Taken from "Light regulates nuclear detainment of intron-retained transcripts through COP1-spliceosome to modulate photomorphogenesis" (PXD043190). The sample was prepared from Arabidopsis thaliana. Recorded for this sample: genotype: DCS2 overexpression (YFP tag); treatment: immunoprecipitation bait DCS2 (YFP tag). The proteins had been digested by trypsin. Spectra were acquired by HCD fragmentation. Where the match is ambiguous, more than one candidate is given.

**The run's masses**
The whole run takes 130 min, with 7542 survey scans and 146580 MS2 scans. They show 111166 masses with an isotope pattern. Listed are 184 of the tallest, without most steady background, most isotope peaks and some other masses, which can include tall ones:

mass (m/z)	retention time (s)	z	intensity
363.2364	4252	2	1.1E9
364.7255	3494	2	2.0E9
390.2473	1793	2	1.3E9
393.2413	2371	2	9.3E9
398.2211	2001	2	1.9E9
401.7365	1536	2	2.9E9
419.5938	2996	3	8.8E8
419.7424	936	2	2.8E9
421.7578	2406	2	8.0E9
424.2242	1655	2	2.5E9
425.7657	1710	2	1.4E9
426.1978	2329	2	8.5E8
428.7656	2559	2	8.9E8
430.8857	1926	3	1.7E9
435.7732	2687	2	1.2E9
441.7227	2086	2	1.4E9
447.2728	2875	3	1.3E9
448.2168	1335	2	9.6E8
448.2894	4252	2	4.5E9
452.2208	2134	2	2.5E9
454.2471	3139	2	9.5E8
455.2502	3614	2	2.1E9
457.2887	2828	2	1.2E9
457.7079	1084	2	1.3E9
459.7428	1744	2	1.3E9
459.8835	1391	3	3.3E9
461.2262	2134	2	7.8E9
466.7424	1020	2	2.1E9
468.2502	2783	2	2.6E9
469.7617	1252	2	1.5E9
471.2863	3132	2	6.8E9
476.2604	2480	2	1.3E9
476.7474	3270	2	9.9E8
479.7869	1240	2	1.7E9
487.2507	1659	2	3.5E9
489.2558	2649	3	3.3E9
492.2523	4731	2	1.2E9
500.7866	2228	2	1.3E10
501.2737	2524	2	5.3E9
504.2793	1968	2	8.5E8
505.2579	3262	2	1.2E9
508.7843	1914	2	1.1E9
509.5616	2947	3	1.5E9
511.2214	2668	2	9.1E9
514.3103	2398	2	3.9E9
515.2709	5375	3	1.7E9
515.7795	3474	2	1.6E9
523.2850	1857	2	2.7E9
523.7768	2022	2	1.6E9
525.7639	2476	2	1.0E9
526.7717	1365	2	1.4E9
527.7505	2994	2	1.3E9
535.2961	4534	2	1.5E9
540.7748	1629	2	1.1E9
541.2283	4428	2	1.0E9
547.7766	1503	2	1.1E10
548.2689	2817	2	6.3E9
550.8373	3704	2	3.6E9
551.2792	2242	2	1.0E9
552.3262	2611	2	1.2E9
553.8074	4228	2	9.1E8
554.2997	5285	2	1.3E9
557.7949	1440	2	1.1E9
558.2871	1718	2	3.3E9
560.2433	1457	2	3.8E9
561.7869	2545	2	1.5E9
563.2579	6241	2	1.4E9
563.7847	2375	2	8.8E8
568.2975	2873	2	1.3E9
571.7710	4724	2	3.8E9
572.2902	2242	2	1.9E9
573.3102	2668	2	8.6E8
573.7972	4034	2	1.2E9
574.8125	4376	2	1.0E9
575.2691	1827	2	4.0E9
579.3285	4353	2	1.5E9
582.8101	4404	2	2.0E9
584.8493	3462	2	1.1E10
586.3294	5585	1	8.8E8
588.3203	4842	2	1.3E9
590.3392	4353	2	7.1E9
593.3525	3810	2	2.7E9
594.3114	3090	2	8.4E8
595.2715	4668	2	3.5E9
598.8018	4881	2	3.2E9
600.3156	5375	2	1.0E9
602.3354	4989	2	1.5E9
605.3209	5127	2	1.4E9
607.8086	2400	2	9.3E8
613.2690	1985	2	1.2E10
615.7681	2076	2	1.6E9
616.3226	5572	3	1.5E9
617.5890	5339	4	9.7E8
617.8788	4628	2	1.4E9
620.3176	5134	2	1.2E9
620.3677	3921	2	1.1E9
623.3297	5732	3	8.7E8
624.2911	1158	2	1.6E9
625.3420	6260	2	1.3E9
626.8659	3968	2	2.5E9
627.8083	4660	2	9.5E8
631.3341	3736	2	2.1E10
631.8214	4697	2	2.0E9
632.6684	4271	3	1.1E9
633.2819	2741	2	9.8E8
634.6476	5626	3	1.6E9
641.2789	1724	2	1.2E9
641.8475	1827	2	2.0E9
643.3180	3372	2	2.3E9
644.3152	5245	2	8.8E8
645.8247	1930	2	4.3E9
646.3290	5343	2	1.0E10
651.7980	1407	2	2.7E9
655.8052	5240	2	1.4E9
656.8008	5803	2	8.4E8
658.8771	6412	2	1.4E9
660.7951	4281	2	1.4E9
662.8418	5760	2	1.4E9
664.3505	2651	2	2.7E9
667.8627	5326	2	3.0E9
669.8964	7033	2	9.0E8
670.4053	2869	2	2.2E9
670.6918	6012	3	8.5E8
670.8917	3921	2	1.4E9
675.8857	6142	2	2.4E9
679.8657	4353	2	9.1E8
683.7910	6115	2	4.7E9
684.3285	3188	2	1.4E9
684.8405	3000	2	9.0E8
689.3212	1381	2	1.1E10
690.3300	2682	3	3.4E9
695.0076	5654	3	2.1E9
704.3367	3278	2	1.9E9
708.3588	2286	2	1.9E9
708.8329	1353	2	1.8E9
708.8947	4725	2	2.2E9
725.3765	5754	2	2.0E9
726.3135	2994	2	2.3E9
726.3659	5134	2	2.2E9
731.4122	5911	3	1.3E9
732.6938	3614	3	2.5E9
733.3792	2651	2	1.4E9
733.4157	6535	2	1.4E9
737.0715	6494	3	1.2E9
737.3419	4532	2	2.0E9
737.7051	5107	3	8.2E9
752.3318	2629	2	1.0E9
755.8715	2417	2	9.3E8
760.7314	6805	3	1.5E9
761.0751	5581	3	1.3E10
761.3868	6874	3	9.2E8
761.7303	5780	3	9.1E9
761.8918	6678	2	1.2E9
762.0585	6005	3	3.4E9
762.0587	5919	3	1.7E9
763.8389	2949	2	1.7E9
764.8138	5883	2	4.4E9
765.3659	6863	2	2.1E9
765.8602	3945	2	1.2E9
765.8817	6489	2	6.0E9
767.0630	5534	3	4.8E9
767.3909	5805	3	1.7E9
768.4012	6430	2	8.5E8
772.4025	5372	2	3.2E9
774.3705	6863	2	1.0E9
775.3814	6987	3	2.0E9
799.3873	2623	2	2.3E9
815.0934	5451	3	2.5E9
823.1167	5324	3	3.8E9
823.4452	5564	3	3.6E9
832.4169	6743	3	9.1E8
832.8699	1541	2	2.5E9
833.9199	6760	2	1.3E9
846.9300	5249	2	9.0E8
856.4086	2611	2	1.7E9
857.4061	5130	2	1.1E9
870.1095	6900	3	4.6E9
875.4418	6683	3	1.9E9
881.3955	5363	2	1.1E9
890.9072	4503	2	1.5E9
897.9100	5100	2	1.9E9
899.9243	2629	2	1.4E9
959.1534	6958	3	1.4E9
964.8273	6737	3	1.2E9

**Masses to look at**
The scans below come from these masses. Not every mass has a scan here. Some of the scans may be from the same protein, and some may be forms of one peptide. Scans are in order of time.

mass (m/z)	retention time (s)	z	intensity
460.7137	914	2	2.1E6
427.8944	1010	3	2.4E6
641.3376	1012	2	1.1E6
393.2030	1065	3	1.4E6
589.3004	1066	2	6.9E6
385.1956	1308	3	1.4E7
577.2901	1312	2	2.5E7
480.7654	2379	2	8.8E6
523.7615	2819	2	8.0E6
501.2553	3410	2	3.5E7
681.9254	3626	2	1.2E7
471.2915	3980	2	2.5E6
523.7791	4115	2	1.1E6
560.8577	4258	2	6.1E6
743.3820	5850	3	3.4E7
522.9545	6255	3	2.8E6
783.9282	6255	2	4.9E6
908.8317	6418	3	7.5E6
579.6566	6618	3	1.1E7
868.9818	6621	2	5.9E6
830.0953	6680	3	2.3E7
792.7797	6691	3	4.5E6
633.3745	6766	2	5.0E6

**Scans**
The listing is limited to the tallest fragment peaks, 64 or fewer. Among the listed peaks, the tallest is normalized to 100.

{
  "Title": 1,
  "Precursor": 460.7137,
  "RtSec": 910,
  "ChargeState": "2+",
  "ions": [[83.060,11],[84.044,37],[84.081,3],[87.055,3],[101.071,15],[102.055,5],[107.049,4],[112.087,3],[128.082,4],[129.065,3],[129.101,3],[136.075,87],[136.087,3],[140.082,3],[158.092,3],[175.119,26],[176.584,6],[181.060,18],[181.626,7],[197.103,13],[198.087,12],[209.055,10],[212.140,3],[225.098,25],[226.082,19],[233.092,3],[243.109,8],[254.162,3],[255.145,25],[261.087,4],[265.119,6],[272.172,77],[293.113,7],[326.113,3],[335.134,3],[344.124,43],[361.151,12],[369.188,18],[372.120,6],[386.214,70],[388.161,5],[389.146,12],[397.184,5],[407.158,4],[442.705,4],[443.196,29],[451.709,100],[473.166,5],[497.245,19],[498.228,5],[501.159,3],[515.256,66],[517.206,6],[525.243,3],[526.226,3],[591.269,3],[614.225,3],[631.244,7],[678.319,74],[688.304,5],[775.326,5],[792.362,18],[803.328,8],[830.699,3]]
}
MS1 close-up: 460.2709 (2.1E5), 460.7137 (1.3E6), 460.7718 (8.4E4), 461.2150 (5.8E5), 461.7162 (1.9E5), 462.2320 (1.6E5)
Suggested sequence: QNYENPR (0.99)
From: Cytochrome f (petA, P56771)
Fragment ions: 175.119 -> y1; 272.172 -> y2; 386.214 -> y3; 515.256 -> y4; 678.319 -> y5; 792.362 -> y6; 243.109 -> b2; 158.092 -> y1-NH3; 254.162 -> y2-H2O; 255.145 -> y2-NH3; 369.188 -> y3-NH3; 497.245 -> y4-H2O; 498.228 -> y4-NH3; 225.098 -> b2-H2O; 226.082 -> b2-NH3; 388.161 -> b3-H2O; 389.146 -> b3-NH3; 517.206 -> b4-H2O; 631.244 -> b5-H2O; 101.071 -> a1; 451.709 -> precursor-H2O++; 265.119 -> int(YE-CO); 293.113 -> int(YE); 407.158 -> int(NYE); 84.044 -> imm(E-H2O); 87.055 -> imm(N); 102.055 -> imm(E); 112.087 -> imm(R-NH3); 136.075 -> imm(Y)

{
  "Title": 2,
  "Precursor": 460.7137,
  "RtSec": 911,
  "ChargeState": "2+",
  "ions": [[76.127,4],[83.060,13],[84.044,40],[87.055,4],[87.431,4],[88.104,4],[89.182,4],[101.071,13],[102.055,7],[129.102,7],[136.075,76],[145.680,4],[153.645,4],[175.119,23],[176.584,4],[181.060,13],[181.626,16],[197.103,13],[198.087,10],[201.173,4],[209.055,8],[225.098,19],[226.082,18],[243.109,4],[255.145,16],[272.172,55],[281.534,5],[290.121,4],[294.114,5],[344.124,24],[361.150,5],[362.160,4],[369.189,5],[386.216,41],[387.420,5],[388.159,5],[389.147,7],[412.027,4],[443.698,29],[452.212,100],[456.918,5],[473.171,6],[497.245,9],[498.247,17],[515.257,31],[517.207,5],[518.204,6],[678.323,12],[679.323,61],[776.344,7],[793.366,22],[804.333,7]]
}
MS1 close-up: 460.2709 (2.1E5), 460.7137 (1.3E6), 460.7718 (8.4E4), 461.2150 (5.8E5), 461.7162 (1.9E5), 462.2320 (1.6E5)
The same precursor as scan 1 and at about the same time. Shared peaks include scan 1's b2, y1, y2, y3, y4 and y5.
Suggested sequence: QNYENPR (0.99)
From: Cytochrome f (petA, P56771)
Fragment ions: 175.119 -> y1; 272.172 -> y2; 386.216 -> y3; 515.257 -> y4; 678.323 -> y5; 243.109 -> b2; 255.145 -> y2-NH3; 369.189 -> y3-NH3; 497.245 -> y4-H2O; 225.098 -> b2-H2O; 226.082 -> b2-NH3; 388.159 -> b3-H2O; 389.147 -> b3-NH3; 517.207 -> b4-H2O; 101.071 -> a1; 84.044 -> imm(E-H2O); 87.055 -> imm(N); 102.055 -> imm(E); 136.075 -> imm(Y)

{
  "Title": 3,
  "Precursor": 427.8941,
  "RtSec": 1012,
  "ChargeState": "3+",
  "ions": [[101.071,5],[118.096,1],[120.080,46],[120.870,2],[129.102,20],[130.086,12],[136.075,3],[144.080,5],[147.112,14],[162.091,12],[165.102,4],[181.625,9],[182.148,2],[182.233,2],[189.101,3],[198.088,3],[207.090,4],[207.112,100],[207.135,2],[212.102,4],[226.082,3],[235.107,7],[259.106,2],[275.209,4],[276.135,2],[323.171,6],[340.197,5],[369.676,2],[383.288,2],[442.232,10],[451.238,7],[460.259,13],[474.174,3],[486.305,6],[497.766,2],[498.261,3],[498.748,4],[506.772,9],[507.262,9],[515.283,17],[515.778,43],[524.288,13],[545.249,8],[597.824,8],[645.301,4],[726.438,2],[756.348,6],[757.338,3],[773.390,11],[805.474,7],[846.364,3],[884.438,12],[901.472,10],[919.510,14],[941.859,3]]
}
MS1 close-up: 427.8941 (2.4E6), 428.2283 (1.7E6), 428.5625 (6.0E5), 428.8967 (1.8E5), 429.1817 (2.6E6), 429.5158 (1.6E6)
Suggested sequence: SFQNYRPNKK (0.99)
From: Cytochrome f (petA, P56771)
Fragment ions: 147.112 -> y1; 275.209 -> y2; 486.305 -> y4; 805.474 -> y6; 919.510 -> y7; 460.259 -> y7++; 524.288 -> y8++; 597.824 -> y9++; 235.107 -> b2; 129.102 -> y1-H2O; 130.086 -> y1-NH3; 515.778 -> y8-NH3++; 207.112 -> a2; 212.102 -> int(PN); 276.135 -> int(FQ); 340.197 -> int(PNK); 101.071 -> imm(Q); 120.080 -> imm(F); 136.075 -> imm(Y)

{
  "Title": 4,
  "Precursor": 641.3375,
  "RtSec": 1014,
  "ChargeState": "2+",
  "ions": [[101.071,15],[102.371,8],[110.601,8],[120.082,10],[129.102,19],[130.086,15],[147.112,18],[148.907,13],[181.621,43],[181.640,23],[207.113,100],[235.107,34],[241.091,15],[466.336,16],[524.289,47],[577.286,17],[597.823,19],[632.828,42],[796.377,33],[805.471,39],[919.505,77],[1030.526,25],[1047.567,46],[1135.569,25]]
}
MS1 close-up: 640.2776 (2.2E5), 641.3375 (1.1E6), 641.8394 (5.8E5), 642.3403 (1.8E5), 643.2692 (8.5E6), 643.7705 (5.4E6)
Same neutral mass as scan 3, at another charge and at about the same time. Shared peaks include scan 3's b2, y1, y6, y7, y8++ and y9++.
Suggested sequence: SFQNYRPNKK (0.99)
From: Cytochrome f (petA, P56771)
Fragment ions: 147.112 -> y1; 805.471 -> y6; 919.505 -> y7; 1047.567 -> y8; 524.289 -> y8++; 597.823 -> y9++; 235.107 -> b2; 796.377 -> b6; 1135.569 -> b9; 129.102 -> y1-H2O; 130.086 -> y1-NH3; 1030.526 -> y8-NH3; 207.113 -> a2; 632.828 -> precursor-NH3++; 101.071 -> imm(Q); 120.082 -> imm(F)

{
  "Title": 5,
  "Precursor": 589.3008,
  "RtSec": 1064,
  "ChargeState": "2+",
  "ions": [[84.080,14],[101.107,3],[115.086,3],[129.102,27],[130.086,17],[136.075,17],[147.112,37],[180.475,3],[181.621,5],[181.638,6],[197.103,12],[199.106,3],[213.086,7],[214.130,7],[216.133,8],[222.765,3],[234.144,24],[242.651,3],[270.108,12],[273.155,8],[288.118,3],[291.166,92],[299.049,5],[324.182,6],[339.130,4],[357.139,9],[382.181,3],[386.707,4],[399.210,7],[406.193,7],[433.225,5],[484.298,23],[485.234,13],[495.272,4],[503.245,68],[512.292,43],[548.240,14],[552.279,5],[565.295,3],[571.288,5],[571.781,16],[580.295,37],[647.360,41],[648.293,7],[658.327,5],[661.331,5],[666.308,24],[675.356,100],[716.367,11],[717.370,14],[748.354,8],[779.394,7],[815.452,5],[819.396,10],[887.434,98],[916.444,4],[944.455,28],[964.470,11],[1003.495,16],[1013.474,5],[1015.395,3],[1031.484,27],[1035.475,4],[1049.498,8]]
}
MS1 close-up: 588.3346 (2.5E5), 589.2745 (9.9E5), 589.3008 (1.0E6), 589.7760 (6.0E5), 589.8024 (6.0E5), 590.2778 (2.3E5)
Suggested sequence: GRGQIYPDGSK (0.99)
From: Cytochrome f (petA, P56771)
Fragment ions: 147.112 -> y1; 234.144 -> y2; 291.166 -> y3; 406.193 -> y4; 503.245 -> y5; 666.308 -> y6; 779.394 -> y7; 964.470 -> y9; 214.130 -> b2; 399.210 -> b4; 512.292 -> b5; 675.356 -> b6; 386.707 -> b7++; 887.434 -> b8; 944.455 -> b9; 1031.484 -> b10; 129.102 -> y1-H2O; 130.086 -> y1-NH3; 216.133 -> y2-H2O; 273.155 -> y3-H2O; 485.234 -> y5-H2O; 648.293 -> y6-H2O; 552.279 -> y10-NH3++; 197.103 -> b2-NH3; 382.181 -> b4-NH3; 658.327 -> b6-NH3; 1013.474 -> b10-H2O; 484.298 -> a5; 647.360 -> a6; 1003.495 -> a10; 580.295 -> precursor-H2O++; 213.086 -> int(PD); 270.108 -> int(PDG); 357.139 -> int(PDGS); 84.080 -> imm(K-NH3); 101.107 -> imm(K); 136.075 -> imm(Y)

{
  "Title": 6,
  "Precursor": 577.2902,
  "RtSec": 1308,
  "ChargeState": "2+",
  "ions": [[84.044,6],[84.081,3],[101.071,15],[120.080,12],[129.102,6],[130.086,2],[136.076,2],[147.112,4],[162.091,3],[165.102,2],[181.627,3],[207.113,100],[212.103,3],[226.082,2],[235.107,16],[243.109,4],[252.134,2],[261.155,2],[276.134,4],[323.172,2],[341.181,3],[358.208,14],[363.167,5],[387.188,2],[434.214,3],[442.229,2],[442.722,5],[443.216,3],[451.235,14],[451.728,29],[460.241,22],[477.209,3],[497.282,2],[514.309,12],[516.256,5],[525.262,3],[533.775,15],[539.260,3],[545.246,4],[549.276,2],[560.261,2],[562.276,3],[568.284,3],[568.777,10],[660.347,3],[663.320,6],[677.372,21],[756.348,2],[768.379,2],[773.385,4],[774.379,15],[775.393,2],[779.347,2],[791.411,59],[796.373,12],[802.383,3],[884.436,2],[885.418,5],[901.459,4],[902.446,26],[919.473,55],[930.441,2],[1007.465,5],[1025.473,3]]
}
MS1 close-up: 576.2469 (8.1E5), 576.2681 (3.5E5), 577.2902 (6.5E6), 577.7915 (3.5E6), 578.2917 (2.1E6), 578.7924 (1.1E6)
Relative to scan 4, this peptide measures about 128.09 Da lighter. Shared peaks include that scan's b2, b6 and y1. Shifted by that mass, divided by the ion's charge: that scan's b9 to 1007.465 (b8 here), y6 to 677.372 (y5 here), y7 to 791.411 (y6 here), y8 to 919.473 (y7 here), y8++ to 460.241 (y7++ here).
Suggested sequence: SFQNYRPNK (0.99)
From: Cytochrome f (petA, P56771)
Fragment ions: 147.112 -> y1; 261.155 -> y2; 358.208 -> y3; 514.309 -> y4; 677.372 -> y5; 791.411 -> y6; 919.473 -> y7; 460.241 -> y7++; 533.775 -> y8++; 235.107 -> b2; 363.167 -> b3; 477.209 -> b4; 796.373 -> b6; 1007.465 -> b8; 129.102 -> y1-H2O; 130.086 -> y1-NH3; 341.181 -> y3-NH3; 497.282 -> y4-NH3; 660.347 -> y5-NH3; 902.446 -> y7-NH3; 451.728 -> y7-NH3++; 525.262 -> y8-NH3++; 779.347 -> b6-NH3; 207.113 -> a2; 768.379 -> a6; 568.284 -> precursor-H2O++; 568.777 -> precursor-NH3++; 212.103 -> int(PN); 243.109 -> int(QN); 276.134 -> int(FQ); 434.214 -> int(NYR); 562.276 -> int(QNYR); 84.044 -> imm(Q-NH3); 84.081 -> imm(K-NH3); 101.071 -> imm(Q); 120.080 -> imm(F); 136.076 -> imm(Y)

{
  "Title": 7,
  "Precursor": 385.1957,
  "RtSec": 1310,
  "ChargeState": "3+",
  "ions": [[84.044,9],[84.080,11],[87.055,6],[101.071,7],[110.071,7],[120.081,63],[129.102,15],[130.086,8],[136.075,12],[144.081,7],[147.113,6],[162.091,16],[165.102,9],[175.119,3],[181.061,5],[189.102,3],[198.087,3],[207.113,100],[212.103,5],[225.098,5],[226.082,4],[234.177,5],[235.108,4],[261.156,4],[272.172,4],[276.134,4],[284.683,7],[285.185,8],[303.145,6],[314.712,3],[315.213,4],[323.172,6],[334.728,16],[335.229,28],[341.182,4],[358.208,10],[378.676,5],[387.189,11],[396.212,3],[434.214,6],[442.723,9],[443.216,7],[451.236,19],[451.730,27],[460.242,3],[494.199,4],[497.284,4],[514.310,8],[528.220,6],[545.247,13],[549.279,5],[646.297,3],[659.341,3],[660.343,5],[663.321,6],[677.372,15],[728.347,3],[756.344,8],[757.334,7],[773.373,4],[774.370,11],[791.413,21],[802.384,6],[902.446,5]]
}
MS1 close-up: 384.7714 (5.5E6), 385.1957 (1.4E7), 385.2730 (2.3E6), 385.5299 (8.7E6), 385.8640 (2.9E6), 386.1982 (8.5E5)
The same neutral mass as scan 6, in a different charge state and at about the same time. Shared peaks include scan 6's b2, y1, y2, y3, y4, y5, y6 and y7++.
Suggested sequence: SFQNYRPNK (0.99)
From: Cytochrome f (petA, P56771)
Fragment ions: 147.113 -> y1; 261.156 -> y2; 358.208 -> y3; 514.310 -> y4; 677.372 -> y5; 791.413 -> y6; 396.212 -> y6++; 460.242 -> y7++; 235.108 -> b2; 129.102 -> y1-H2O; 130.086 -> y1-NH3; 341.182 -> y3-NH3; 497.284 -> y4-NH3; 660.343 -> y5-NH3; 902.446 -> y7-NH3; 451.730 -> y7-NH3++; 207.113 -> a2; 212.103 -> int(PN); 276.134 -> int(FQ); 434.214 -> int(NYR); 84.044 -> imm(Q-NH3); 84.080 -> imm(K-NH3); 87.055 -> imm(N); 101.071 -> imm(Q); 120.081 -> imm(F); 136.075 -> imm(Y)

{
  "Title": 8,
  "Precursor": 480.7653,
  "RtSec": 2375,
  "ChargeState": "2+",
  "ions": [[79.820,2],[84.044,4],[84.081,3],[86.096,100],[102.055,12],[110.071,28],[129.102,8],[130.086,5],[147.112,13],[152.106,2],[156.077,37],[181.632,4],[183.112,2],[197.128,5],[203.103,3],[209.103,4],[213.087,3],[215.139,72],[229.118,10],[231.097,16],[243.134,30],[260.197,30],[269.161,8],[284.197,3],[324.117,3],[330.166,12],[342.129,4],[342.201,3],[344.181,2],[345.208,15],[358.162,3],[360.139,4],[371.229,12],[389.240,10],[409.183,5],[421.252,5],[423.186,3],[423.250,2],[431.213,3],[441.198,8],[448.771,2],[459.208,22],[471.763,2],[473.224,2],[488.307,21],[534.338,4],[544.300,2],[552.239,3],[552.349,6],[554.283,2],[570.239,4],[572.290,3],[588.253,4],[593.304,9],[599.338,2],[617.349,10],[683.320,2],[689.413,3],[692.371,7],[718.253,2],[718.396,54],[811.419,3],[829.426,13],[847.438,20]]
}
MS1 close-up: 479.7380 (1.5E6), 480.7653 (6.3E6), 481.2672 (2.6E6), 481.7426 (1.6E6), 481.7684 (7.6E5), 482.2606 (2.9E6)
Suggested sequence: LETEVEIK (0.98)
From: MLP-like protein 34 (MLP34, Q9SSK7) (or a close relative)
Fragment ions: 147.112 -> y1; 260.197 -> y2; 389.240 -> y3; 488.307 -> y4; 617.349 -> y5; 718.396 -> y6; 847.438 -> y7; 243.134 -> b2; 344.181 -> b3; 473.224 -> b4; 572.290 -> b5; 129.102 -> y1-H2O; 130.086 -> y1-NH3; 371.229 -> y3-H2O; 599.338 -> y5-H2O; 829.426 -> y7-H2O; 554.283 -> b5-H2O; 683.320 -> b6-H2O; 215.139 -> a2; 544.300 -> a5; 471.763 -> precursor-H2O++; 203.103 -> int(ET-CO); 213.087 -> int(ET-H2O); 229.118 -> int(EV); 231.097 -> int(ET); 330.166 -> int(TEV); 342.129 -> int(ETE-H2O); 342.201 -> int(VEI); 358.162 -> int(EVE); 360.139 -> int(ETE); 459.208 -> int(ETEV); 84.044 -> imm(E-H2O); 84.081 -> imm(K-NH3); 86.096 -> imm(L/I); 102.055 -> imm(E)

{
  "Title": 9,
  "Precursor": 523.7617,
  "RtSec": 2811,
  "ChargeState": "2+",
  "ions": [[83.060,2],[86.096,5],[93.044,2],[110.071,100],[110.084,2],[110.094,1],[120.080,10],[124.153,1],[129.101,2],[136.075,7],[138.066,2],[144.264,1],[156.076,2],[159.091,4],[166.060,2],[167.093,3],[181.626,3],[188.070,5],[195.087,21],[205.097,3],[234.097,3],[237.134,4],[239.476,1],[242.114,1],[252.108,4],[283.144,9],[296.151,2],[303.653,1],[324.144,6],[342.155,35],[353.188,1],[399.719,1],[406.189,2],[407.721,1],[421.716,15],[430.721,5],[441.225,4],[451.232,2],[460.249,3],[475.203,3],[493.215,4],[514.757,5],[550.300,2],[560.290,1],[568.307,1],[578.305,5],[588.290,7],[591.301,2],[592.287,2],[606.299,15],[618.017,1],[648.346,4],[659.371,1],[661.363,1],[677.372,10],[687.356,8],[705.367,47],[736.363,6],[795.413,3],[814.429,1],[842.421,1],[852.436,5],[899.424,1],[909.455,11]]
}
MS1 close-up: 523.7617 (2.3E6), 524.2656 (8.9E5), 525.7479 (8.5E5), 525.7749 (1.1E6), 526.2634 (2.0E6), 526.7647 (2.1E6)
Suggested sequence: HGGPGSIVHW (0.99)
From: MLP-like protein 34 (MLP34, Q9SSK7)
Fragment ions: 205.097 -> y1; 342.155 -> y2; 441.225 -> y3; 795.413 -> y7; 852.436 -> y8; 909.455 -> y9; 195.087 -> b2; 252.108 -> b3; 493.215 -> b6; 606.299 -> b7; 303.653 -> b7++; 705.367 -> b8; 353.188 -> b8++; 842.421 -> b9; 421.716 -> b9++; 324.144 -> y2-H2O; 234.097 -> b3-H2O; 475.203 -> b6-H2O; 588.290 -> b7-H2O; 687.356 -> b8-H2O; 167.093 -> a2; 578.305 -> a7; 677.372 -> a8; 814.429 -> a9; 514.757 -> precursor-H2O++; 237.134 -> int(VH); 242.114 -> int(PGS); 86.096 -> imm(L/I); 110.071 -> imm(H); 159.091 -> imm(W)

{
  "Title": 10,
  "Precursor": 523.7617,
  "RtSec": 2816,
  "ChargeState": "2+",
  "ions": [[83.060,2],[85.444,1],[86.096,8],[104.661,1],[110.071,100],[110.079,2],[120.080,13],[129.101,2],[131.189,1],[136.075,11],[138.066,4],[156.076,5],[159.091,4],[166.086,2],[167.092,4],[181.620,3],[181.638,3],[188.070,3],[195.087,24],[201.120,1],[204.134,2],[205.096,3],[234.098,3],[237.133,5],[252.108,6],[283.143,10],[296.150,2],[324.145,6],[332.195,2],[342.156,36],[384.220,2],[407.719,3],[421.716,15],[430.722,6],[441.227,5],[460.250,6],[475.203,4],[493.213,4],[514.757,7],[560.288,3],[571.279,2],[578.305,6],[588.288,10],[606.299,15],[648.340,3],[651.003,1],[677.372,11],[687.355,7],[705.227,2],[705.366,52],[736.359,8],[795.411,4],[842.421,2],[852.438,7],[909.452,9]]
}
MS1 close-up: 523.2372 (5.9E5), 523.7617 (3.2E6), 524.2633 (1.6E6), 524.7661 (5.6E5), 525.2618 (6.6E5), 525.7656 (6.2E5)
Same precursor as scan 9 and at about the same time. The peaks in common include scan 9's b9, b9++, y1, y2, y3, y7, y8 and y9.
Suggested sequence: HGGPGSIVHW (0.99)
From: MLP-like protein 34 (MLP34, Q9SSK7)
Fragment ions: 205.096 -> y1; 342.156 -> y2; 441.227 -> y3; 795.411 -> y7; 852.438 -> y8; 909.452 -> y9; 195.087 -> b2; 252.108 -> b3; 493.213 -> b6; 606.299 -> b7; 705.366 -> b8; 842.421 -> b9; 421.716 -> b9++; 324.145 -> y2-H2O; 234.098 -> b3-H2O; 475.203 -> b6-H2O; 588.288 -> b7-H2O; 687.355 -> b8-H2O; 167.092 -> a2; 578.305 -> a7; 677.372 -> a8; 514.757 -> precursor-H2O++; 237.133 -> int(VH); 86.096 -> imm(L/I); 110.071 -> imm(H); 159.091 -> imm(W)

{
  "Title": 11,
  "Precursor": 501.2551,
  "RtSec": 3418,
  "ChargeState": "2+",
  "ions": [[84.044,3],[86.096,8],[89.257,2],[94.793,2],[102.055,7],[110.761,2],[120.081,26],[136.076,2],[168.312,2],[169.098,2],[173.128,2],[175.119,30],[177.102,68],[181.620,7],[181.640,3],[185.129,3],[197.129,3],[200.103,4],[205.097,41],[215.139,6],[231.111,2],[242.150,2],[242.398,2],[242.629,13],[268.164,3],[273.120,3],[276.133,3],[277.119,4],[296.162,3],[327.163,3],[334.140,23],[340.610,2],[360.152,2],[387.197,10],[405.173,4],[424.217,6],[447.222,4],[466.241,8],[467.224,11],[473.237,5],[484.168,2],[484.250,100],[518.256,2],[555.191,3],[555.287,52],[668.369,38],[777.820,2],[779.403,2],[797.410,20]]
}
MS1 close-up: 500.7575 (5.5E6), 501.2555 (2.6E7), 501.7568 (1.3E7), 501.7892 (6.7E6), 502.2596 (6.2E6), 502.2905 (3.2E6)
Suggested sequence: GFELAPPDR (0.99)
From: Cytochrome f (petA, P56771)
Fragment ions: 175.119 -> y1; 387.197 -> y3; 484.250 -> y4; 242.629 -> y4++; 555.287 -> y5; 668.369 -> y6; 797.410 -> y7; 205.097 -> b2; 334.140 -> b3; 447.222 -> b4; 518.256 -> b5; 273.120 -> y2-NH3; 466.241 -> y4-H2O; 467.224 -> y4-NH3; 779.403 -> y7-H2O; 177.102 -> a2; 169.098 -> int(AP); 185.129 -> int(LA); 277.119 -> int(FE); 84.044 -> imm(E-H2O); 86.096 -> imm(L/I); 102.055 -> imm(E); 120.081 -> imm(F)

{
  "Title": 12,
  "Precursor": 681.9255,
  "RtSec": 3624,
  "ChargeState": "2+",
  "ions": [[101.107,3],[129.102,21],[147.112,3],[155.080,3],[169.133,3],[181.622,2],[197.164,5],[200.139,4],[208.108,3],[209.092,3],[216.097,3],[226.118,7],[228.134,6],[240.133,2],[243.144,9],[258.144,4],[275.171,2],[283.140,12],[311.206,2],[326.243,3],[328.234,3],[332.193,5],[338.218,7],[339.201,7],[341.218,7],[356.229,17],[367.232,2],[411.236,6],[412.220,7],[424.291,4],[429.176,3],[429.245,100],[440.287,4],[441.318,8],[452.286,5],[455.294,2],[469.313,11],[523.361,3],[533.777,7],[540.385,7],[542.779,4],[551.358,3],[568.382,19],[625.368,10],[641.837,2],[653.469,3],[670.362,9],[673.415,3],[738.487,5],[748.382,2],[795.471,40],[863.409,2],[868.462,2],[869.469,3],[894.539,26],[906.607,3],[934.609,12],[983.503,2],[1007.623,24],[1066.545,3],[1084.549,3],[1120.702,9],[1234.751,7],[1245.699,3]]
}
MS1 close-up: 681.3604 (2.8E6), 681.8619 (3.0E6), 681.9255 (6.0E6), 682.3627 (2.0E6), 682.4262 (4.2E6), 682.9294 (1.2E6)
Suggested sequence: KNILVIGPVPGQK (0.99)
From: Cytochrome f (petA, P56771)
Fragment ions: 147.112 -> y1; 275.171 -> y2; 332.193 -> y3; 429.245 -> y4; 625.368 -> y6; 795.471 -> y8; 894.539 -> y9; 1007.623 -> y10; 1120.702 -> y11; 1234.751 -> y12; 243.144 -> b2; 356.229 -> b3; 469.313 -> b4; 568.382 -> b5; 738.487 -> b7; 934.609 -> b9; 129.102 -> y1-H2O; 258.144 -> y2-NH3; 411.236 -> y4-H2O; 412.220 -> y4-NH3; 226.118 -> b2-NH3; 338.218 -> b3-H2O; 339.201 -> b3-NH3; 452.286 -> b4-NH3; 551.358 -> b5-NH3; 101.107 -> a1; 328.234 -> a3; 441.318 -> a4; 540.385 -> a5; 906.607 -> a9; 673.415 -> precursor-NH3++; 155.080 -> int(GP); 200.139 -> int(NI-CO); 228.134 -> int(NI); 283.140 -> int(PGQ); 326.243 -> int(ILV); 341.218 -> int(NIL); 367.232 -> int(VIGP); 440.287 -> int(NILV)

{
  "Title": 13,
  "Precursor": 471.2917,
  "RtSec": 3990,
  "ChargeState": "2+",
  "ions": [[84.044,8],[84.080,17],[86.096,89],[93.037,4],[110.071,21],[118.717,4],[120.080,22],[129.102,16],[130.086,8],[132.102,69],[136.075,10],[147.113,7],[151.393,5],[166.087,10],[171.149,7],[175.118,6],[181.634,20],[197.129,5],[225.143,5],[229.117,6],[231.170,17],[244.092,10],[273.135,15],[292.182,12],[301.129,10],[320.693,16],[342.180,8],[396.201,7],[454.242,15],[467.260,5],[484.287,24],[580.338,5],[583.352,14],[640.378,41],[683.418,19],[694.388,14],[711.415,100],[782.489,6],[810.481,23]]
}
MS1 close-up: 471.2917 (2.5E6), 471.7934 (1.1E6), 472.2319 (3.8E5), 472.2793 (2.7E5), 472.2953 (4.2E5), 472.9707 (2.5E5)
Suggested sequence: KGALNVGAVL (0.99)
From: Cytochrome f (petA, P56771)
Fragment ions: 132.102 -> y1; 231.170 -> y2; 484.287 -> b5; 583.352 -> b6; 292.182 -> b6++; 640.378 -> b7; 320.693 -> b7++; 711.415 -> b8; 810.481 -> b9; 467.260 -> b5-NH3; 694.388 -> b8-NH3; 683.418 -> a8; 782.489 -> a9; 342.180 -> int(NVGA); 84.080 -> imm(K-NH3); 86.096 -> imm(L/I)

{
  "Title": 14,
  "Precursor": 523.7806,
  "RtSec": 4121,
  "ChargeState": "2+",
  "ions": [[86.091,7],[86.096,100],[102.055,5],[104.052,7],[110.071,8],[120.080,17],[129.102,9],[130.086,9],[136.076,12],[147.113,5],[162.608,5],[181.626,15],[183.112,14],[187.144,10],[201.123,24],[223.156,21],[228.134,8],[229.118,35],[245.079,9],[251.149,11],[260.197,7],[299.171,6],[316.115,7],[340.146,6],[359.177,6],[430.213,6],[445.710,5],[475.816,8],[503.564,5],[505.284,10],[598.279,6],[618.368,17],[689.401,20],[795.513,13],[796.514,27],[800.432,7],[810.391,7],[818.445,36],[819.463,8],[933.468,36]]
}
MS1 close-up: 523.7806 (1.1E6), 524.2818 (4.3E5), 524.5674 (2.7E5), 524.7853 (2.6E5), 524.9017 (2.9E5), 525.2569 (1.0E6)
Suggested sequence: LDEALNMLK (0.99)
From: Pentatricopeptide repeat-containing protein At3g53700, chloroplastic (MEE40, Q9LFF1)
Fragment ions: 147.113 -> y1; 260.197 -> y2; 505.284 -> y4; 618.368 -> y5; 689.401 -> y6; 818.445 -> y7; 933.468 -> y8; 229.118 -> b2; 129.102 -> y1-H2O; 130.086 -> y1-NH3; 800.432 -> y7-H2O; 340.146 -> b3-H2O; 201.123 -> a2; 228.134 -> int(LN); 245.079 -> int(DE); 299.171 -> int(ALN); 316.115 -> int(DEA); 359.177 -> int(LNM); 430.213 -> int(ALNM); 86.096 -> imm(L/I); 102.055 -> imm(E); 104.052 -> imm(M)

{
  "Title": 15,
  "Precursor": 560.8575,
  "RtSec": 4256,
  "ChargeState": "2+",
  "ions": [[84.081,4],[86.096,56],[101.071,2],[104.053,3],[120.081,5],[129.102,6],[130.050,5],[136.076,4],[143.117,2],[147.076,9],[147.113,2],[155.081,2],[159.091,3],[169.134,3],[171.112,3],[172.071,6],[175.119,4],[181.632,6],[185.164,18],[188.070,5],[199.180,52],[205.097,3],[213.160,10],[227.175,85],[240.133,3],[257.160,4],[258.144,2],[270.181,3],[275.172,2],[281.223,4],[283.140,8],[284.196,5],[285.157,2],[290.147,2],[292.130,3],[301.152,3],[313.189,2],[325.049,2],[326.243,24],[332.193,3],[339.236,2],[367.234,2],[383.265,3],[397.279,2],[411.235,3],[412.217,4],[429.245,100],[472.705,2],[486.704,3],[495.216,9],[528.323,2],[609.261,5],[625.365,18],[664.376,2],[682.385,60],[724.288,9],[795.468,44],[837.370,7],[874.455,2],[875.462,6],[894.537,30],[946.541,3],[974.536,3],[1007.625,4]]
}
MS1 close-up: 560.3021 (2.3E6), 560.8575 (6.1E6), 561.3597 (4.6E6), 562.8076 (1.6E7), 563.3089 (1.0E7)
Relative to scan 12, the neutral mass is about 242.14 Da lighter. Shared peaks include scan 12's y1, y2, y3, y4, y6, y8, y9 and y10. Shifted by that mass: that scan's b4 to 227.175 (b2 here), b5 to 326.243 (b3 here).
Suggested sequence: ILVIGPVPGQK (0.99)
From: Cytochrome f (petA, P56771)
Fragment ions: 147.113 -> y1; 275.172 -> y2; 332.193 -> y3; 429.245 -> y4; 625.365 -> y6; 313.189 -> y6++; 682.385 -> y7; 795.468 -> y8; 894.537 -> y9; 1007.625 -> y10; 227.175 -> b2; 326.243 -> b3; 129.102 -> y1-H2O; 257.160 -> y2-H2O; 258.144 -> y2-NH3; 411.235 -> y4-H2O; 412.217 -> y4-NH3; 199.180 -> a2; 143.117 -> int(IG-CO); 155.081 -> int(GP); 171.112 -> int(IG); 185.164 -> int(LV-CO); 213.160 -> int(LV); 270.181 -> int(VIG); 283.140 -> int(PGQ); 367.234 -> int(VIGP); 383.265 -> int(LVIG); 84.081 -> imm(K-NH3); 86.096 -> imm(L/I); 101.071 -> imm(Q)

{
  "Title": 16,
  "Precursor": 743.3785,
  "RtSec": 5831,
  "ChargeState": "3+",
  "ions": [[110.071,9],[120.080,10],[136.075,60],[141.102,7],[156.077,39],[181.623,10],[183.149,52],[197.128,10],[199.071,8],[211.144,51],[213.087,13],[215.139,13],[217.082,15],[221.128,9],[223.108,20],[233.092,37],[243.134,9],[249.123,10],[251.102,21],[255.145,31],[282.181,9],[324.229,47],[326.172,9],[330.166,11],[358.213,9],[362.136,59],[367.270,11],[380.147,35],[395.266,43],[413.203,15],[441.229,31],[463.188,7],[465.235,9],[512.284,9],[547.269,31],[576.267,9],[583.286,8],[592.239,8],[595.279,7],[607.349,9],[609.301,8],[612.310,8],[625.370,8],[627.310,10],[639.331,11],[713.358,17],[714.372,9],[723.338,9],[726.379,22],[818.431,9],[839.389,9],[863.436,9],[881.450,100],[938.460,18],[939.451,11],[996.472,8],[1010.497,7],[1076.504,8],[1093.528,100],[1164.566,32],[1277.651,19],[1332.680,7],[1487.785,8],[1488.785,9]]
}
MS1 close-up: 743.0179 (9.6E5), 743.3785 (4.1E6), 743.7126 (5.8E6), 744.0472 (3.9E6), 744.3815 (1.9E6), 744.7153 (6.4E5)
Suggested sequence: YSEITFPILAPDPATNKDVH (0.99)
From: Cytochrome f (petA, P56771)
Fragment ions: 156.077 -> y1; 255.145 -> y2; 612.310 -> y5; 713.358 -> y6; 881.450 -> y8; 441.229 -> y8++; 996.472 -> y9; 1093.528 -> y10; 547.269 -> y10++; 1164.566 -> y11; 1277.651 -> y12; 639.331 -> y12++; 1487.785 -> y14; 251.102 -> b2; 380.147 -> b3; 595.279 -> y5-NH3; 863.436 -> y8-H2O; 1076.504 -> y10-NH3; 233.092 -> b2-H2O; 362.136 -> b3-H2O; 576.267 -> b5-H2O; 723.338 -> b6-H2O; 223.108 -> a2; 183.149 -> int(PI-CO); 197.128 -> int(IT-H2O); 199.071 -> int(SE-H2O); 211.144 -> int(PI); 213.087 -> int(PD); 215.139 -> int(IT); 217.082 -> int(SE); 221.128 -> int(TF-CO); 243.134 -> int(EI); 249.123 -> int(TF); 282.181 -> int(LAP); 324.229 -> int(PIL); 330.166 -> int(SEI); 358.213 -> int(FPI); 395.266 -> int(PILA); 512.284 -> int(PATNK); 607.349 -> int(PILAPD); 627.310 -> int(PATNKD); 110.071 -> imm(H); 120.080 -> imm(F); 136.075 -> imm(Y); 1488.785 -> y14 13C

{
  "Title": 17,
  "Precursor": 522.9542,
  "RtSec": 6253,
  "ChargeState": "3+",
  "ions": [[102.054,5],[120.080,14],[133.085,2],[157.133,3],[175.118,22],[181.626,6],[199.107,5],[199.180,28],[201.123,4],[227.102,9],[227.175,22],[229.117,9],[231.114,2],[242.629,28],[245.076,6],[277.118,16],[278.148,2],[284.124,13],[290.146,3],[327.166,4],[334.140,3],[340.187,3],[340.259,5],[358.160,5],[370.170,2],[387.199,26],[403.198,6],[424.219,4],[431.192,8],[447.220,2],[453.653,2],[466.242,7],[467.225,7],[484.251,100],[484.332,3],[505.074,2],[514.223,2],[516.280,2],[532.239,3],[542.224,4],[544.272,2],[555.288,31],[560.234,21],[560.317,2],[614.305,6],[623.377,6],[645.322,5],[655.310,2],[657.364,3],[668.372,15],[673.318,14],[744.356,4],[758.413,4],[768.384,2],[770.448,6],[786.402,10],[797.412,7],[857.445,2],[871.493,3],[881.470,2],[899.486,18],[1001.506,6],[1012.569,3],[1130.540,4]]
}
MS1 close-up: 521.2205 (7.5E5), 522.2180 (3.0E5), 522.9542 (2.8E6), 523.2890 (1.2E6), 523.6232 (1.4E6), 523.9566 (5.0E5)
Against scan 11, the neutral mass is about 565.35 Da heavier. Shared peaks include scan 11's y1, y3, y4, y4++, y5, y6 and y7. Shifted by that mass: scan 11's b2 to 770.448 (b7 here), b3 to 899.486 (b8 here), b4 to 1012.569 (b9 here).
Suggested sequence: LILPEGFELAPPDR (0.99)
From: Cytochrome f (petA, P56771)
Fragment ions: 175.118 -> y1; 290.146 -> y2; 387.199 -> y3; 484.251 -> y4; 242.629 -> y4++; 555.288 -> y5; 278.148 -> y5++; 668.372 -> y6; 797.412 -> y7; 1001.506 -> y9; 1130.540 -> y10; 614.305 -> y11++; 227.175 -> b2; 340.259 -> b3; 623.377 -> b6; 770.448 -> b7; 899.486 -> b8; 1012.569 -> b9; 370.170 -> y3-NH3; 466.242 -> y4-H2O; 467.225 -> y4-NH3; 881.470 -> b8-H2O; 199.180 -> a2; 871.493 -> a8; 199.107 -> int(PE-CO); 227.102 -> int(PE); 277.118 -> int(FE); 284.124 -> int(PEG); 334.140 -> int(EGF); 340.187 -> int(LPE); 431.192 -> int(PEGF); 447.220 -> int(GFEL); 560.234 -> int(PEGFE); 673.318 -> int(PEGFEL); 102.054 -> imm(E); 120.080 -> imm(F)

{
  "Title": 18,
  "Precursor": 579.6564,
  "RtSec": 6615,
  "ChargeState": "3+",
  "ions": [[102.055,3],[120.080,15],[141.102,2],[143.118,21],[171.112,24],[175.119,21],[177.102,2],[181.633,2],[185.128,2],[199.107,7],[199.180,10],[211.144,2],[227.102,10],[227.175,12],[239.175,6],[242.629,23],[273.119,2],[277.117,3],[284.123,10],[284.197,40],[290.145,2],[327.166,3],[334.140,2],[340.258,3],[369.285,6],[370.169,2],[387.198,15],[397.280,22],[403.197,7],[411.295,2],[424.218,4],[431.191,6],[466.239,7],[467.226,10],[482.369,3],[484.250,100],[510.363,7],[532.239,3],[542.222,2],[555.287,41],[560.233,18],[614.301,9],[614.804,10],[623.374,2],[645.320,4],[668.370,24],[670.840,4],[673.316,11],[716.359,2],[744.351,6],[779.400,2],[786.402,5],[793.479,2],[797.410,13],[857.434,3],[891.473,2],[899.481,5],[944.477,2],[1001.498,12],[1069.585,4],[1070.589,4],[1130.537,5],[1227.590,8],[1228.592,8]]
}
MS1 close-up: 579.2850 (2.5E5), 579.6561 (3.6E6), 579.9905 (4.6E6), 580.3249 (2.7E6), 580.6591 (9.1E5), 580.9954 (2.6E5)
Relative to scan 17, this peptide measures about 170.11 Da heavier. The peaks in common include scan 17's y4, y4++, y5, y6, y7, y9, y10 and y11++. Moved by the same mass: scan 17's b2 to 397.280 (b4 here), b3 to 510.363 (b5 here), b6 to 793.479 (b8 here), b8 to 1069.585 (b10 here).
Suggested sequence: AVLILPEGFELAPPDR (0.99)
From: Cytochrome f (petA, P56771)
Fragment ions: 175.119 -> y1; 290.145 -> y2; 387.198 -> y3; 484.250 -> y4; 242.629 -> y4++; 555.287 -> y5; 668.370 -> y6; 797.410 -> y7; 944.477 -> y8; 1001.498 -> y9; 1130.537 -> y10; 1227.590 -> y11; 614.301 -> y11++; 670.840 -> y12++; 171.112 -> b2; 284.197 -> b3; 397.280 -> b4; 510.363 -> b5; 793.479 -> b8; 1069.585 -> b10; 273.119 -> y2-NH3; 370.169 -> y3-NH3; 466.239 -> y4-H2O; 467.226 -> y4-NH3; 779.400 -> y7-H2O; 143.118 -> a2; 369.285 -> a4; 482.369 -> a5; 185.128 -> int(LA); 199.107 -> int(PE-CO); 199.180 -> int(LI-CO); 211.144 -> int(LP); 227.102 -> int(PE); 227.175 -> int(LI); 277.117 -> int(FE); 284.123 -> int(PEG); 334.140 -> int(EGF); 340.258 -> int(LIL); 431.191 -> int(PEGF); 560.233 -> int(PEGFE); 673.316 -> int(PEGFEL); 102.055 -> imm(E); 120.080 -> imm(F); 614.804 -> y11++ 13C; 1070.589 -> b10 13C; 1228.592 -> y11 13C

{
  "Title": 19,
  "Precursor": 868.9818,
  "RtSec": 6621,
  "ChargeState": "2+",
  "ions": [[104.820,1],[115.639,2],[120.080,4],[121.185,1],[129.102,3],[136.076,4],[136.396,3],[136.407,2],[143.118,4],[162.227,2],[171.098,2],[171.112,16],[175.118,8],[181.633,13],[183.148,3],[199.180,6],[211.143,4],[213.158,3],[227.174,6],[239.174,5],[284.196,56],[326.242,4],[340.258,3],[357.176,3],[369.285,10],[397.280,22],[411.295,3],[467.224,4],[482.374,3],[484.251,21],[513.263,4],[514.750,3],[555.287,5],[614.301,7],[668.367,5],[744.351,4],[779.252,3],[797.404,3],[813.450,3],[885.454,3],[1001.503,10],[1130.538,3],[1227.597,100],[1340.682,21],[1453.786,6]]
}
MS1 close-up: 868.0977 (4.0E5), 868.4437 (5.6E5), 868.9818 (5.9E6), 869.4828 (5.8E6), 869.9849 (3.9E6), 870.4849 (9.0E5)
The same neutral mass as scan 18, at another charge and at about the same time. Recurring here: that scan's y4, y5, y6, y7, y9, y10, y11 and y11++.
Suggested sequence: AVLILPEGFELAPPDR (0.99)
From: Cytochrome f (petA, P56771)
Fragment ions: 175.118 -> y1; 484.251 -> y4; 555.287 -> y5; 668.367 -> y6; 797.404 -> y7; 1001.503 -> y9; 1130.538 -> y10; 1227.597 -> y11; 614.301 -> y11++; 1340.682 -> y12; 171.112 -> b2; 284.196 -> b3; 397.280 -> b4; 467.224 -> y4-NH3; 143.118 -> a2; 369.285 -> a4; 183.148 -> int(LP-CO); 199.180 -> int(LI-CO); 211.143 -> int(LP); 213.158 -> int(VL); 227.174 -> int(LI); 326.242 -> int(VLI); 340.258 -> int(LIL); 120.080 -> imm(F)

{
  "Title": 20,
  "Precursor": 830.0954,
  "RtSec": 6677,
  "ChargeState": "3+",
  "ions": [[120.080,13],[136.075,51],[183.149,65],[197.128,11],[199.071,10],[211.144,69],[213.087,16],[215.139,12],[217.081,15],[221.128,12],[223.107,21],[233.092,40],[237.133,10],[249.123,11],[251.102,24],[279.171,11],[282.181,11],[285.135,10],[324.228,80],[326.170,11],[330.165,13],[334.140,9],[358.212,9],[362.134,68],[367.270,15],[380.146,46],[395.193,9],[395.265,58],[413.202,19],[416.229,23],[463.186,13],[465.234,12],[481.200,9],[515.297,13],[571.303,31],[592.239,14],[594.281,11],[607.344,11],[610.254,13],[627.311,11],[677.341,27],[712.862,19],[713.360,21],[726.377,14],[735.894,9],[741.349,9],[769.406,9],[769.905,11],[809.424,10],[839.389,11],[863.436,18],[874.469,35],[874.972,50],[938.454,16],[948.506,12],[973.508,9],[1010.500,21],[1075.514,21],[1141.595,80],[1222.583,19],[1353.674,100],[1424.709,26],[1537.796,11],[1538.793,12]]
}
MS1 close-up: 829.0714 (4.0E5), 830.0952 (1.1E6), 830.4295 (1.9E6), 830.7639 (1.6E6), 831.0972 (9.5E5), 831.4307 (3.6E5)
Relative to scan 16, the neutral mass is about 260.15 Da heavier. Shared peaks include scan 16's b2 and b3. Moved by the same mass, divided by the ion's charge: that scan's y1 to 416.229 (y3 here), y2 to 515.297 (y4 here), y6 to 973.508 (y8 here), y8 to 1141.595 (y10 here), y8++ to 571.303 (y10++ here).
Suggested sequence: YSEITFPILAPDPATNKDVHFL (0.99)
From: Cytochrome f (petA, P56771)
Fragment ions: 279.171 -> y2; 416.229 -> y3; 515.297 -> y4; 973.508 -> y8; 1141.595 -> y10; 571.303 -> y10++; 1353.674 -> y12; 677.341 -> y12++; 1424.709 -> y13; 712.862 -> y13++; 1537.796 -> y14; 769.406 -> y14++; 874.469 -> y16++; 251.102 -> b2; 380.146 -> b3; 594.281 -> b5; 741.349 -> b6; 233.092 -> b2-H2O; 362.134 -> b3-H2O; 223.107 -> a2; 183.149 -> int(PI-CO); 197.128 -> int(IT-H2O); 199.071 -> int(SE-H2O); 211.144 -> int(PI); 213.087 -> int(PD); 215.139 -> int(IT); 217.081 -> int(SE); 221.128 -> int(TF-CO); 237.133 -> int(VH); 249.123 -> int(TF); 282.181 -> int(LAP); 285.135 -> int(HF); 324.228 -> int(PIL); 330.165 -> int(SEI); 358.212 -> int(FPI); 395.265 -> int(PILA); 607.344 -> int(PILAPD); 627.311 -> int(PATNKD); 120.080 -> imm(F); 136.075 -> imm(Y); 713.360 -> y13++ 13C; 769.905 -> y14++ 13C; 874.972 -> y16++ 13C; 1538.793 -> y14 13C

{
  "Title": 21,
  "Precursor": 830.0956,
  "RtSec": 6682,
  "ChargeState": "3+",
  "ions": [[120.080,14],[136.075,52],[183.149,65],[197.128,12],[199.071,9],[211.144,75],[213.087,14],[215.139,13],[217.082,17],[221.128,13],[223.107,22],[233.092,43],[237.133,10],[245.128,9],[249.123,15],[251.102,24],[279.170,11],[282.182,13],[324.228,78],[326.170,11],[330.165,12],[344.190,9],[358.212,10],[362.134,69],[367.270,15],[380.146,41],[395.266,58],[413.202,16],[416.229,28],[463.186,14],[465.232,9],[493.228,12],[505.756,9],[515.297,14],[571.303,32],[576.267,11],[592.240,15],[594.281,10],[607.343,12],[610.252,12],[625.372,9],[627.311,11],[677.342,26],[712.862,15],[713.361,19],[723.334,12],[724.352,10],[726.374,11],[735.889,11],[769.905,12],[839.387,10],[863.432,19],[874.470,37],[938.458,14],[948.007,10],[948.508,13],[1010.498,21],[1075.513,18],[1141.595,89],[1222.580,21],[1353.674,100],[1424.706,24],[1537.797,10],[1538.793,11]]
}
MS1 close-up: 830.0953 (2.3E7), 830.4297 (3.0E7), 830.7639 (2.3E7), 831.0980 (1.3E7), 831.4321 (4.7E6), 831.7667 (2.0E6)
The same precursor as scan 20 and at about the same time. Recurring here: that scan's y10, y10++, y12, y12++, y13, y13++, y14 and y16++.
Suggested sequence: YSEITFPILAPDPATNKDVHFL (0.99)
From: Cytochrome f (petA, P56771)
Fragment ions: 279.170 -> y2; 416.229 -> y3; 515.297 -> y4; 1141.595 -> y10; 571.303 -> y10++; 1353.674 -> y12; 677.342 -> y12++; 1424.706 -> y13; 712.862 -> y13++; 1537.797 -> y14; 874.470 -> y16++; 948.007 -> y17++; 251.102 -> b2; 380.146 -> b3; 493.228 -> b4; 594.281 -> b5; 233.092 -> b2-H2O; 362.134 -> b3-H2O; 576.267 -> b5-H2O; 723.334 -> b6-H2O; 223.107 -> a2; 465.232 -> a4; 183.149 -> int(PI-CO); 197.128 -> int(IT-H2O); 199.071 -> int(SE-H2O); 211.144 -> int(PI); 213.087 -> int(PD); 215.139 -> int(IT); 217.082 -> int(SE); 221.128 -> int(TF-CO); 237.133 -> int(VH); 245.128 -> int(FP); 249.123 -> int(TF); 282.182 -> int(LAP); 324.228 -> int(PIL); 330.165 -> int(SEI); 344.190 -> int(TNK); 358.212 -> int(FPI); 395.266 -> int(PILA); 607.343 -> int(PILAPD); 627.311 -> int(PATNKD); 120.080 -> imm(F); 136.075 -> imm(Y); 713.361 -> y13++ 13C; 948.508 -> y17++ 13C; 1538.793 -> y14 13C

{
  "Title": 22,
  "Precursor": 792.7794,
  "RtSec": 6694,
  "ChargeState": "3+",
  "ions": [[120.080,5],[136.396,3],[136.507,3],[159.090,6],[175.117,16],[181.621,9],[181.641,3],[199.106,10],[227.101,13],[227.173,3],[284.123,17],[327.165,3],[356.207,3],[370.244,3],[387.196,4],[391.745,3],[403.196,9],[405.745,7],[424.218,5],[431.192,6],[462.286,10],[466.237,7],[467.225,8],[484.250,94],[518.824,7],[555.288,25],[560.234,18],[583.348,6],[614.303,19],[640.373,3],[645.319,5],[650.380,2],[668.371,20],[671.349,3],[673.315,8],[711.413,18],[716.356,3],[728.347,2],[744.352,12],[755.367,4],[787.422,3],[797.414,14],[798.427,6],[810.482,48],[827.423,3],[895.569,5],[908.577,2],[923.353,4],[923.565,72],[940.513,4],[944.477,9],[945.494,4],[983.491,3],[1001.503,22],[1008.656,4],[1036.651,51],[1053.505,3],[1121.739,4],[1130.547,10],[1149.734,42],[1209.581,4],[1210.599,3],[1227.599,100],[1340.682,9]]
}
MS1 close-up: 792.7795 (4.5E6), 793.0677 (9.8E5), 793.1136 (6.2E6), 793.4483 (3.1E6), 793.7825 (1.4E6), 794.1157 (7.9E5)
Relative to scan 19, this peptide measures about 639.37 Da heavier. The peaks in common include scan 19's y5, y6, y7, y9, y10, y11, y11++ and y12. Moved by the same mass: scan 19's b2 to 810.482 (b9 here), b3 to 923.565 (b10 here), b4 to 1036.651 (b11 here).
Suggested sequence: KGALNVGAVLILPEGFELAPPDR (0.99)
From: Cytochrome f (petA, P56771)
Fragment ions: 175.117 -> y1; 387.196 -> y3; 484.250 -> y4; 555.288 -> y5; 668.371 -> y6; 797.414 -> y7; 944.477 -> y8; 1001.503 -> y9; 1130.547 -> y10; 1227.599 -> y11; 614.303 -> y11++; 1340.682 -> y12; 370.244 -> b4; 640.373 -> b7; 711.413 -> b8; 356.207 -> b8++; 810.482 -> b9; 405.745 -> b9++; 923.565 -> b10; 462.286 -> b10++; 1036.651 -> b11; 518.824 -> b11++; 1149.734 -> b12; 466.237 -> y4-H2O; 467.225 -> y4-NH3; 983.491 -> y9-H2O; 1209.581 -> y11-H2O; 120.080 -> b3-H2O++; 895.569 -> a10; 1008.656 -> a11; 1121.739 -> a12; 199.106 -> int(PE-CO); 227.101 -> int(PE); 227.173 -> int(LI); 284.123 -> int(PEG); 431.192 -> int(PEGF); 560.234 -> int(PEGFE); 673.315 -> int(PEGFEL)

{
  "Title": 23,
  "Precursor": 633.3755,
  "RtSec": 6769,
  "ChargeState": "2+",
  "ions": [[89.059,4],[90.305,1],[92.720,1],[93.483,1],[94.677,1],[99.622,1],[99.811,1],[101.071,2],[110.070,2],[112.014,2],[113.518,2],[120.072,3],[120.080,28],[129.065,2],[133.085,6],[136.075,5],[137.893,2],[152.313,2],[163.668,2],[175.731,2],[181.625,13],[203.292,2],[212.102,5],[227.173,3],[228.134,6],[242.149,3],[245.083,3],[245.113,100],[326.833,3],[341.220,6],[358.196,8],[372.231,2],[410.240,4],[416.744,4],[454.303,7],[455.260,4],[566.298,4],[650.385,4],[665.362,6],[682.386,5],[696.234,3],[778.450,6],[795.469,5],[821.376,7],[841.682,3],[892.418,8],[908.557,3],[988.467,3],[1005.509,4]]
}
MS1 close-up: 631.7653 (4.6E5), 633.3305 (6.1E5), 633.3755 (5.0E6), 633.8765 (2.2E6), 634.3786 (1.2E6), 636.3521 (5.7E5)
Suggested sequence: GALNVGAVLILPE (0.99)
From: Cytochrome f (petA, P56771)
Fragment ions: 245.113 -> y2; 358.196 -> y3; 129.065 -> b2; 242.149 -> b3; 455.260 -> b5; 682.386 -> b8; 795.469 -> b9; 908.557 -> b10; 665.362 -> b8-NH3; 778.450 -> b9-NH3; 101.071 -> a2; 227.173 -> int(LI); 228.134 -> int(LN); 341.220 -> int(GAVL)

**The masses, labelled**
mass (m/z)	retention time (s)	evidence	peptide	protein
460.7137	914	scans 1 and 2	QNYENPR	petA
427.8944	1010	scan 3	SFQNYRPNKK	petA
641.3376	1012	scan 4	SFQNYRPNKK	petA
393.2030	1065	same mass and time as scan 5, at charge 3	GRGQIYPDGSK	petA
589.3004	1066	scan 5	GRGQIYPDGSK	petA
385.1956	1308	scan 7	SFQNYRPNK	petA
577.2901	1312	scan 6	SFQNYRPNK	petA
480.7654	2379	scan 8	LETEVEIK	MLP34 (or a close relative)
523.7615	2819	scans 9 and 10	HGGPGSIVHW	MLP34
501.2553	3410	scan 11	GFELAPPDR	petA
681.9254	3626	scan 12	KNILVIGPVPGQK	petA
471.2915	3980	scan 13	KGALNVGAVL	petA
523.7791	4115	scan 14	LDEALNMLK	MEE40
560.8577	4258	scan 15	ILVIGPVPGQK	petA
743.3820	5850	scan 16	YSEITFPILAPDPATNKDVH	petA
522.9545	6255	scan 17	LILPEGFELAPPDR	petA
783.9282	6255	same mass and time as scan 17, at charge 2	LILPEGFELAPPDR	petA
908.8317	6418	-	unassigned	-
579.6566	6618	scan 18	AVLILPEGFELAPPDR	petA
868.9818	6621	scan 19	AVLILPEGFELAPPDR	petA
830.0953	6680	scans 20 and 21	YSEITFPILAPDPATNKDVHFL	petA
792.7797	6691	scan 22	KGALNVGAVLILPEGFELAPPDR	petA
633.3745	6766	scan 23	GALNVGAVLILPE	petA

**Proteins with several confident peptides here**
- Scans 1, 2, 3, 4, 5, 6, 7, 11, 12, 13, 15, 16, 17, 18, 19, 20, 21, 22 and 23: 14 peptides of Cytochrome f (petA, P56771). These scans cover residues 42-48, 101-123, 136-179 and 190-200 of its 320 residues.
- Scans 8, 9 and 10: 2 peptides of MLP-like protein 34 (MLP34, Q9SSK7). These scans cover residues 13-20 and 115-124 of its 316 residues. 1 of the peptides could also come from a close relative.